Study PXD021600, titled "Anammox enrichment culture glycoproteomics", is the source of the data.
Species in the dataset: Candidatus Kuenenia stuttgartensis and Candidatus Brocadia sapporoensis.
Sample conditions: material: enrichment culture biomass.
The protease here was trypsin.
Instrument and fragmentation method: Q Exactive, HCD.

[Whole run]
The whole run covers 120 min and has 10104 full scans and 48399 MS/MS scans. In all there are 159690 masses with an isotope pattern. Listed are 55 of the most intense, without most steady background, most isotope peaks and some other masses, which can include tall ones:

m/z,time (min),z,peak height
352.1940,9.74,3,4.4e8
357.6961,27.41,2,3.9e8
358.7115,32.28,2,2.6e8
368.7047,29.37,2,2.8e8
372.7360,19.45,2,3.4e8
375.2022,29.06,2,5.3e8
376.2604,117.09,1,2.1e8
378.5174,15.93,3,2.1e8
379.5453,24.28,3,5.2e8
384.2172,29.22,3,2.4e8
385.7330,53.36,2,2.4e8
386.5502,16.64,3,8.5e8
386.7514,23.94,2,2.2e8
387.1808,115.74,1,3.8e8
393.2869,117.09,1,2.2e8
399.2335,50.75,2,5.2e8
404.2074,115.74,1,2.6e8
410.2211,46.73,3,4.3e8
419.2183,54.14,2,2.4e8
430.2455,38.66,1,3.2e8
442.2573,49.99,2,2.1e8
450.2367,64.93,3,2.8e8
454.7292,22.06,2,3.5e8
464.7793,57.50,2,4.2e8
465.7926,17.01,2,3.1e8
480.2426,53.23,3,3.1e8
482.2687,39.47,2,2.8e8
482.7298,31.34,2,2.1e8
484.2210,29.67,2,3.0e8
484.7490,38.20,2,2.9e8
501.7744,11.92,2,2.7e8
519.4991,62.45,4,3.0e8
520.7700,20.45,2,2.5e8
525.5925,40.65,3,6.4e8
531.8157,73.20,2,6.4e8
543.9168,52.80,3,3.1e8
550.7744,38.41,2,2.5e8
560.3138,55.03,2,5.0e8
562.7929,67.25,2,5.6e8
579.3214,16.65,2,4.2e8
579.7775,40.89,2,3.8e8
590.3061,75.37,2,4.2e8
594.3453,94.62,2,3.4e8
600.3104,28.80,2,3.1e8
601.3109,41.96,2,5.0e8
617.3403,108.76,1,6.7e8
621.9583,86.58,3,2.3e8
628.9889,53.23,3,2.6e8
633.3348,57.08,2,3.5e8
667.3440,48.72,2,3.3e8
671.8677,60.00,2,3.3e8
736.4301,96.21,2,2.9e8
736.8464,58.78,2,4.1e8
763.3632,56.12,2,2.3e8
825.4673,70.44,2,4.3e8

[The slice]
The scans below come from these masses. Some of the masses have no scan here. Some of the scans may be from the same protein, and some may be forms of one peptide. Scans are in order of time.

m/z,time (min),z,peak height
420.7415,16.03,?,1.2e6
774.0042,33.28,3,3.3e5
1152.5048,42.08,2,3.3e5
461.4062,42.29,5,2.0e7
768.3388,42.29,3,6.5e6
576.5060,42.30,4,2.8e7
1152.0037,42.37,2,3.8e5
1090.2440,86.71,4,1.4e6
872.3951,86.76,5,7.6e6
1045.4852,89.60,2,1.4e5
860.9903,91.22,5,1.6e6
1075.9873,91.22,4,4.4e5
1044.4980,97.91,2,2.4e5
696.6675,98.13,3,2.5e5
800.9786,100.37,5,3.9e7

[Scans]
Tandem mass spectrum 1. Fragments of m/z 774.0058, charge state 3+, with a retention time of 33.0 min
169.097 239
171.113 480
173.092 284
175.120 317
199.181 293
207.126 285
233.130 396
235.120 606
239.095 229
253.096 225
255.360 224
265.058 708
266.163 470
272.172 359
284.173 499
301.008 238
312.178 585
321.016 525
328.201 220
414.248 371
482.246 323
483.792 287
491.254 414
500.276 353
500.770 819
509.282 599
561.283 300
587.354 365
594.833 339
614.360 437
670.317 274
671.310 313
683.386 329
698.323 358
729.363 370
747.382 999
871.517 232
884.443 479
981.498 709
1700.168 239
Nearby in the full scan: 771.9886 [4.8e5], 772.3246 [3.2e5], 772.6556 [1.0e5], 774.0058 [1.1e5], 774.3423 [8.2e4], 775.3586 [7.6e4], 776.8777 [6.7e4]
Peak labels:
mz,ion
284.173,y2 +HK
561.283,y4 +NY
747.382,y6 +SV
884.443,y7 +H
981.498,y8 +P
491.254,y8++
266.163,y2-H2O
729.363,y6-H2O
482.246,y8-H2O++
233.130,a2
Rank 1: YPNM[+15.9949]HDDFSTNPHSVNYHK via the M+1 peak - fair, 80%; or YPNMH[+15.9949]DDFSTNPHSVNYHK via the M+1 peak - speculative, 5%

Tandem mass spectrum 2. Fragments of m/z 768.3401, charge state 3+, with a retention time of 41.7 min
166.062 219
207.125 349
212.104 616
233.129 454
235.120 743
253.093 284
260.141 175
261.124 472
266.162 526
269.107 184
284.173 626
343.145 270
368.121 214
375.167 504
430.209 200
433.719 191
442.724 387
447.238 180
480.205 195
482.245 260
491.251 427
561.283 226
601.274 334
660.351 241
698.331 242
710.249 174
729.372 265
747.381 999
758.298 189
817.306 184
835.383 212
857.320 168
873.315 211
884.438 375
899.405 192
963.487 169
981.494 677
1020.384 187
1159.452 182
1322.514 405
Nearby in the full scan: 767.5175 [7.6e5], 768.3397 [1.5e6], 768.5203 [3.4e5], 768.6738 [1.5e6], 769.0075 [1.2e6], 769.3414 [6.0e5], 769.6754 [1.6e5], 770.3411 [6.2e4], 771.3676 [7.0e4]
Peak labels:
mz,ion
284.173,y2 +HK
447.238,y3 +Y
561.283,y4 +N
660.351,y5 +V
747.381,y6 +S
884.438,y7 +H
442.724,y7++
981.494,y8 +P
491.251,y8++
899.405,y15++
261.124,b2 +YP
375.167,b3 +N
758.298,b6 +MHD
873.315,b7 +D
1020.384,b8 +F
1322.514,b11 +STN
266.162,y2-H2O
430.209,y3-NH3
729.372,y6-H2O
433.719,y7-H2O++
963.487,y8-H2O
482.245,y8-H2O++
233.129,a2
207.125,internal PH-CO
212.104,internal PN
235.120,internal PH
253.093,internal HD
269.107,internal MH
343.145,internal PNM
368.121,internal HDD
480.205,internal PNMH
698.331,internal PHSVNY
Rank 1: YPNMHDDFSTNPHSVNYHK - firm, 99%

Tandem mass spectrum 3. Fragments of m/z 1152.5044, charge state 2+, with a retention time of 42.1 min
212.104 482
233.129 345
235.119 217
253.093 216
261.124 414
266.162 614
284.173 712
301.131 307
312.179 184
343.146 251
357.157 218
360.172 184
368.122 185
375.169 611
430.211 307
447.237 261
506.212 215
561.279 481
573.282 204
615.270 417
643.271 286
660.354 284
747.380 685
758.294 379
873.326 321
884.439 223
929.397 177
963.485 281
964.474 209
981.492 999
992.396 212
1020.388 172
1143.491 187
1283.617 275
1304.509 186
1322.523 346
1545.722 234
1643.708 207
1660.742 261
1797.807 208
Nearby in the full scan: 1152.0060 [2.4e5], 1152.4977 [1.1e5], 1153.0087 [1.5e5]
Peak labels:
mz,ion
284.173,y2 +HK
447.237,y3 +Y
561.279,y4 +N
660.354,y5 +V
747.380,y6 +S
884.439,y7 +H
981.492,y8 +P
1283.617,y11 +STN
1545.722,y13 +DF
1660.742,y14 +D
1797.807,y15 +H
261.124,b2 +YP
375.169,b3 +N
506.212,b4 +M
643.271,b5 +H
758.294,b6 +D
873.326,b7 +D
1020.388,b8 +F
1322.523,b11 +STN
266.162,y2-H2O
430.211,y3-NH3
963.485,y8-H2O
964.474,y8-NH3
1643.708,y14-NH3
357.157,b3-H2O
1304.509,b11-H2O
233.129,a2
615.270,a5
992.396,a8
1143.491,parent-NH3++
212.104,internal PN
235.119,internal PH
253.093,internal HD
301.131,internal YH
343.146,internal PNM
368.122,internal HDD
Rank 1: YPNMHDDFSTNPHSVNYHK via the M+1 peak - firm, 99%

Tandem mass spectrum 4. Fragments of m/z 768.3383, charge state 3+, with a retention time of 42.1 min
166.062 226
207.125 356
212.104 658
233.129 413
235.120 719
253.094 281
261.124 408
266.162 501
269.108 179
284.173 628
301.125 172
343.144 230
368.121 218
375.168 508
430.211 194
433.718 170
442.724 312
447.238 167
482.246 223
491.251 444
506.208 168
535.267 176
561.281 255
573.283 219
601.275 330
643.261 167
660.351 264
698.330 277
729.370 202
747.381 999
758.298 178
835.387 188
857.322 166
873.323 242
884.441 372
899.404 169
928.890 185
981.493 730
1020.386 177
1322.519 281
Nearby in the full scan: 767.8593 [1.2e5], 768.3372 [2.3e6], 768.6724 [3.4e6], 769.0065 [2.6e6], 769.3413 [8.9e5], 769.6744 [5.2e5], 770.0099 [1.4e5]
Same precursor as scan 2 and at about the same time. Recurring here: scan 2's y4, y5, y6, y7, y7++, y8, y8++ and y15++.
Peak labels:
mz,ion
284.173,y2 +HK
447.238,y3 +Y
561.281,y4 +N
660.351,y5 +V
747.381,y6 +S
884.441,y7 +H
442.724,y7++
981.493,y8 +P
491.251,y8++
899.404,y15++
261.124,b2 +YP
375.168,b3 +N
506.208,b4 +M
758.298,b6 +HD
873.323,b7 +D
1020.386,b8 +F
1322.519,b11 +STN
928.890,b16++
266.162,y2-H2O
430.211,y3-NH3
729.370,y6-H2O
433.718,y7-H2O++
482.246,y8-H2O++
233.129,a2
207.125,internal PH-CO
212.104,internal PN
235.120,internal PH
253.094,internal HD
269.108,internal MH
343.144,internal PNM
368.121,internal HDD
535.267,internal PHSVN
698.330,internal PHSVNY
Rank 1: YPNMHDDFSTNPHSVNYHK - good, 95%

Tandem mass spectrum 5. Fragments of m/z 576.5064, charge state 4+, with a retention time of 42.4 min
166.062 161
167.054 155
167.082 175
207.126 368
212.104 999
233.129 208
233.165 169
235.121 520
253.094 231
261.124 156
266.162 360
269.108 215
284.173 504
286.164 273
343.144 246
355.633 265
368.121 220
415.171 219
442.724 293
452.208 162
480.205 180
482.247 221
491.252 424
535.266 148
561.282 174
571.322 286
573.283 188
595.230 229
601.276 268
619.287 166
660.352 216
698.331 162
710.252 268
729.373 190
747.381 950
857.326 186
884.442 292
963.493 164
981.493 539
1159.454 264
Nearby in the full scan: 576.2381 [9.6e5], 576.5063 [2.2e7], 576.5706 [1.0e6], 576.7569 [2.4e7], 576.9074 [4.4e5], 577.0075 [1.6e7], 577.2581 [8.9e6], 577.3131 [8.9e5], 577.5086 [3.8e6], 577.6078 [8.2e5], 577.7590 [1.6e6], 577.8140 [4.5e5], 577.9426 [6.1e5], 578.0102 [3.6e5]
The same neutral mass as scan 2, in a different charge state. Shared peaks include that scan's y2, y4, y5, y6, y7, y7++, y8 and y8++.
Peak labels:
mz,ion
284.173,y2 +HK
561.282,y4 +NY
660.352,y5 +V
747.381,y6 +S
884.442,y7 +H
442.724,y7++
981.493,y8 +P
491.252,y8++
261.124,b2 +YP
266.162,y2-H2O
729.373,y6-H2O
482.247,y8-H2O++
233.129,a2
343.144,internal PNM
368.121,internal HDD
415.171,internal NYH
480.205,internal PNMH
535.266,internal PHSVN
595.230,internal PNMHD
698.331,internal PHSVNY
Rank 1: YPNMHDDFSTNPHSVNYHK - good, 90%

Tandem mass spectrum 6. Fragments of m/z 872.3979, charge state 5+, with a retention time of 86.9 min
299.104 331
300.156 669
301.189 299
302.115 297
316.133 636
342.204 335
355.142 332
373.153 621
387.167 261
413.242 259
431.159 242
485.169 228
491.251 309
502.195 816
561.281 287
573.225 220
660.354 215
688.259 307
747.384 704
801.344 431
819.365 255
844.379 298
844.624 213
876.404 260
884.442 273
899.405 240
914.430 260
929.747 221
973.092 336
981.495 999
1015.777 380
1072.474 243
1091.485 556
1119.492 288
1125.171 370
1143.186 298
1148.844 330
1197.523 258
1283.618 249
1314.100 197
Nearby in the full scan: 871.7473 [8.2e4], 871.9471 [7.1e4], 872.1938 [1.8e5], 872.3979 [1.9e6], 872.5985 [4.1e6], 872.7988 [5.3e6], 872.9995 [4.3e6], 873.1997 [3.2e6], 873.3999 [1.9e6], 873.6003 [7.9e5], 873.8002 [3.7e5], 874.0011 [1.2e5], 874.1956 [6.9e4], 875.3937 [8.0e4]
Against scan 2, this peptide measures about 2054.95 Da heavier. The peaks in common include scan 2's y4, y5, y6, y7, y8, y8++ and y15++.
Peak labels:
mz,ion
561.281,y4
660.354,y5 +V
747.384,y6 +S
884.442,y7 +H
981.495,y8 +P
491.251,y8++
1283.618,y11 +STN
899.405,y15++
1314.100,y22++
876.404,y22+++
929.747,y23+++ +C[+57.0215]
1015.777,y25+++ +EE
1072.474,y27+++ +GI
1091.485,y28+++ +G
1125.171,y29+++ +T
1148.844,y30+++ +A
373.153,b3 +ADW
502.195,b4 +E
688.259,b6 +AD
801.344,b7 +L
914.430,b8 +L
355.142,b3-H2O
300.156,internal ADL
302.115,internal DW
316.133,internal WE
342.204,internal DLL
387.167,internal WEA
413.242,internal ADLL
431.159,internal DWE
Rank 1: ADWEADLLATGGIEEC[+57.0215]PARYPNMHDDFSTNPHSVNYHK - firm, 99%

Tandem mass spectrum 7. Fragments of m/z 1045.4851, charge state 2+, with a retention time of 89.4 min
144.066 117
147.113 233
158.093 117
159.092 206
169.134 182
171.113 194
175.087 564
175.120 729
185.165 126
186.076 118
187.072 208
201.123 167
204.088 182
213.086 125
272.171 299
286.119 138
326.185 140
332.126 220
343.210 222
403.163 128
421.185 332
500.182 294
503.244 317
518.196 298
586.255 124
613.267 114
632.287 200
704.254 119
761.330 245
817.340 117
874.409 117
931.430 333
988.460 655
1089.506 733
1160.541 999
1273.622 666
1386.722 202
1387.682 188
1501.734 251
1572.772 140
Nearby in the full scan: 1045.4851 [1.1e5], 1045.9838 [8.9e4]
Peak labels:
mz,ion
175.120,y1 +R
343.210,y3 +PA
503.244,y4 +C[+57.0215]
632.287,y5 +E
761.330,y6 +E
874.409,y7 +I
931.430,y8 +G
988.460,y9 +G
1089.506,y10 +T
1160.541,y11 +A
1273.622,y12 +L
1386.722,y13 +L
1501.734,y14 +D
1572.772,y15 +A
187.072,b2 +AD
518.196,b4 +W[+15.9949]E
704.254,b6 +AD
817.340,b7 +L
158.093,y1-NH3
326.185,y3-NH3
500.182,b4-H2O
171.113,internal GI
332.126,internal W[+15.9949]E
403.163,internal W[+15.9949]EA
159.092,W immonium
Rank 1: ADW[+15.9949]EADLLATGGIEEC[+57.0215]PAR - fair, 75%

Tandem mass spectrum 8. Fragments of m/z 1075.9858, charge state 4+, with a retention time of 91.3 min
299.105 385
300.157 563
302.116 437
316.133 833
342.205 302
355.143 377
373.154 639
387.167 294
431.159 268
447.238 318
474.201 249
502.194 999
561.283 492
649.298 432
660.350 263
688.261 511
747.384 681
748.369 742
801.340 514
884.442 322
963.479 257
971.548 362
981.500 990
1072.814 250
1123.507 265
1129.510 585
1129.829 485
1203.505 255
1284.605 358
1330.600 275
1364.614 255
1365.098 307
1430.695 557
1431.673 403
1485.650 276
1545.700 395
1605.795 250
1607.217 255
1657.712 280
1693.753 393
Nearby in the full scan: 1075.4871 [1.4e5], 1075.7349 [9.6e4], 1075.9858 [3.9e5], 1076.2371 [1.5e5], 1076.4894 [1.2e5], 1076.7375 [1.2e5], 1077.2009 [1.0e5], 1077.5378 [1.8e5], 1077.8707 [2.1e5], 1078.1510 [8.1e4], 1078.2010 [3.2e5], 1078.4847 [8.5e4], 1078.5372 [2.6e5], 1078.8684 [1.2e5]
Compared with scan 6, this peptide measures about 57.04 Da lighter. Shared peaks include that scan's b4, b6, b7, y4, y5, y6, y7 and y8. Moved by the same mass, divided by the ion's charge: scan 6's y30+++ to 1129.829.
Peak labels:
mz,ion
447.238,y3 +YHK
561.283,y4 +N
660.350,y5 +V
747.384,y6 +S
884.442,y7 +H
981.500,y8 +P
1430.695,y12
1545.700,y13 +D
1129.829,y30+++
373.154,b3 +ADW
502.194,b4 +E
688.261,b6 +AD
801.340,b7 +L
963.479,y8-H2O
1485.650,y25-H2O++
355.143,b3-H2O
474.201,a4
300.157,internal ADL
302.116,internal DW
316.133,internal WE
342.205,internal DLL
387.167,internal WEA
431.159,internal DWE
Rank 1: ADWEADLLATGGIEECPARYPNMHDDFSTNPHSVNYHK - good, 90%

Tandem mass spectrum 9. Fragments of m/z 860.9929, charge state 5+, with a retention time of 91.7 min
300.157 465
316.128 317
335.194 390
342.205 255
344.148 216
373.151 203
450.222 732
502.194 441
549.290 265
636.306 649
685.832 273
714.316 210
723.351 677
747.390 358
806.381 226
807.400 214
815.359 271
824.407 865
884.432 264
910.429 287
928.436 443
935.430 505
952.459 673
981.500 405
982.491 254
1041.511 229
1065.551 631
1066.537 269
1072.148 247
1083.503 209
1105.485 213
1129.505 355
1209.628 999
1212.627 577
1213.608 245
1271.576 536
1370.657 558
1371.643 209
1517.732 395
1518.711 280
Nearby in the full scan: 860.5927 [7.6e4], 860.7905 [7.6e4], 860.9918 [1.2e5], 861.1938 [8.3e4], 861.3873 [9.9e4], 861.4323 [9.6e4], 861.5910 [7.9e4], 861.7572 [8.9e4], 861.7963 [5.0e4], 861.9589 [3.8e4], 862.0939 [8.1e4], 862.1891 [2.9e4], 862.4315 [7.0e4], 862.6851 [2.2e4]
The same neutral mass as scan 8, in a different charge state and at about the same time. The peaks in common include scan 8's b3, b4, y6, y7 and y8.
Peak labels:
mz,ion
747.390,y6
884.432,y7 +H
981.500,y8 +P
373.151,b3 +ADW
502.194,b4 +E
Rank 1: ADWEADLLATGGIEECPARYPNMHDDFSTNPHSVNYHK - tentative, 60%

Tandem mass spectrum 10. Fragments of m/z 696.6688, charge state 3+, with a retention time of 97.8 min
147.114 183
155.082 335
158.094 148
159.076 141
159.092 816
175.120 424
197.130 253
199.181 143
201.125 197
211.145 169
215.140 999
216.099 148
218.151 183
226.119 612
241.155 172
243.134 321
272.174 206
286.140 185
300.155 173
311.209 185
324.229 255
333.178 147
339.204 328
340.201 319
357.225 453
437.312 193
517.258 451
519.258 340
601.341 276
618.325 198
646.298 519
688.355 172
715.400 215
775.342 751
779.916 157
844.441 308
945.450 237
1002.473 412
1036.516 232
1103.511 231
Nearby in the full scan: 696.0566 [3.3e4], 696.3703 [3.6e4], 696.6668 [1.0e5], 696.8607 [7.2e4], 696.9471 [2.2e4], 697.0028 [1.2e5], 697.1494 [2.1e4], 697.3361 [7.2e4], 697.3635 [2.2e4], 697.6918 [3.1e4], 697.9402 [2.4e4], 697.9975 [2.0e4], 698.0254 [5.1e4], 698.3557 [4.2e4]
Peak labels: no ion series assigned
Rank 1: not identified

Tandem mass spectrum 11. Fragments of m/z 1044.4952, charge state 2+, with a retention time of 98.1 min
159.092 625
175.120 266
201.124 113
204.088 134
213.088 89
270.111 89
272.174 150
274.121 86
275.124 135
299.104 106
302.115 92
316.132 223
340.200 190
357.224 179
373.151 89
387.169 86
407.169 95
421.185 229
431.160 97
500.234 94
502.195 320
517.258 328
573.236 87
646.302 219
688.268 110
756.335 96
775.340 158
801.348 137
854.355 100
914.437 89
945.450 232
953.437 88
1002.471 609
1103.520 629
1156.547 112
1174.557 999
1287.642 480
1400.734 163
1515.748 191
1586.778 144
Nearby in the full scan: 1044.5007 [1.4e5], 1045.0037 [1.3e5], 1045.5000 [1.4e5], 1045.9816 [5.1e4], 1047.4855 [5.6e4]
Peak labels:
mz,ion
357.224,y3 +PAR[+14.0157]
517.258,y4 +C[+57.0215]
646.302,y5 +E
775.340,y6 +E
945.450,y8 +GI
1002.471,y9 +G
1103.520,y10 +T
1174.557,y11 +A
1287.642,y12 +L
1400.734,y13 +L
1515.748,y14 +D
1586.778,y15 +A
373.151,b3 +ADW
502.195,b4 +E
573.236,b5 +A
688.268,b6 +D
801.348,b7 +L
914.437,b8 +L
340.200,y3-NH3
500.234,y4-NH3
1156.547,y11-H2O
274.121,internal DW-CO
302.115,internal DW
316.132,internal WE
387.169,internal WEA
431.160,internal DWE
159.092,W immonium
Rank 1: ADWEADLLATGGIEEC[+57.0215]PAR[+14.0157] - tentative, 45%

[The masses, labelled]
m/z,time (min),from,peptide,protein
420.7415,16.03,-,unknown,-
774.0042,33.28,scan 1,YPNM[+15.9949]HDDFSTNPHSVNYHK via the M+1 peak (site uncertain),nrxC
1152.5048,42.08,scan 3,YPNMHDDFSTNPHSVNYHK via the M+1 peak,nrxC
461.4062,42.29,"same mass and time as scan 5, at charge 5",YPNMHDDFSTNPHSVNYHK,nrxC
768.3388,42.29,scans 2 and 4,YPNMHDDFSTNPHSVNYHK,nrxC
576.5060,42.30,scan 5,YPNMHDDFSTNPHSVNYHK,nrxC
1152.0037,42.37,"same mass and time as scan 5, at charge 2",YPNMHDDFSTNPHSVNYHK,nrxC
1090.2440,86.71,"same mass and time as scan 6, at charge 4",ADWEADLLATGGIEEC[+57.0215]PARYPNMHDDFSTNPHSVNYHK,nrxC
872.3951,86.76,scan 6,ADWEADLLATGGIEEC[+57.0215]PARYPNMHDDFSTNPHSVNYHK,nrxC
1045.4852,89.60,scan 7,ADW[+15.9949]EADLLATGGIEEC[+57.0215]PAR (uncertain),"nrxC, if the peptide is right"
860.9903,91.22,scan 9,ADWEADLLATGGIEECPARYPNMHDDFSTNPHSVNYHK (uncertain),"nrxC, if the peptide is right"
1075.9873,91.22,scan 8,ADWEADLLATGGIEECPARYPNMHDDFSTNPHSVNYHK,nrxC
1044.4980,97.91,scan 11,ADWEADLLATGGIEEC[+57.0215]PAR[+14.0157] (only a guess),"nrxC, if the peptide is right"
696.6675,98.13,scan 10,unknown,-
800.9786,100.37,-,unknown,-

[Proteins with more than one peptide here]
- Scans 1, 2, 3, 4, 5, 6 and 8: 2 peptides of Nitrite oxidoreductase subunit C (nrxC, Q1PZD4, Kuenenia stuttgartiensis). These scans cover residues 169-206 of its 322 residues. Scans 7, 9 and 11 may belong here too.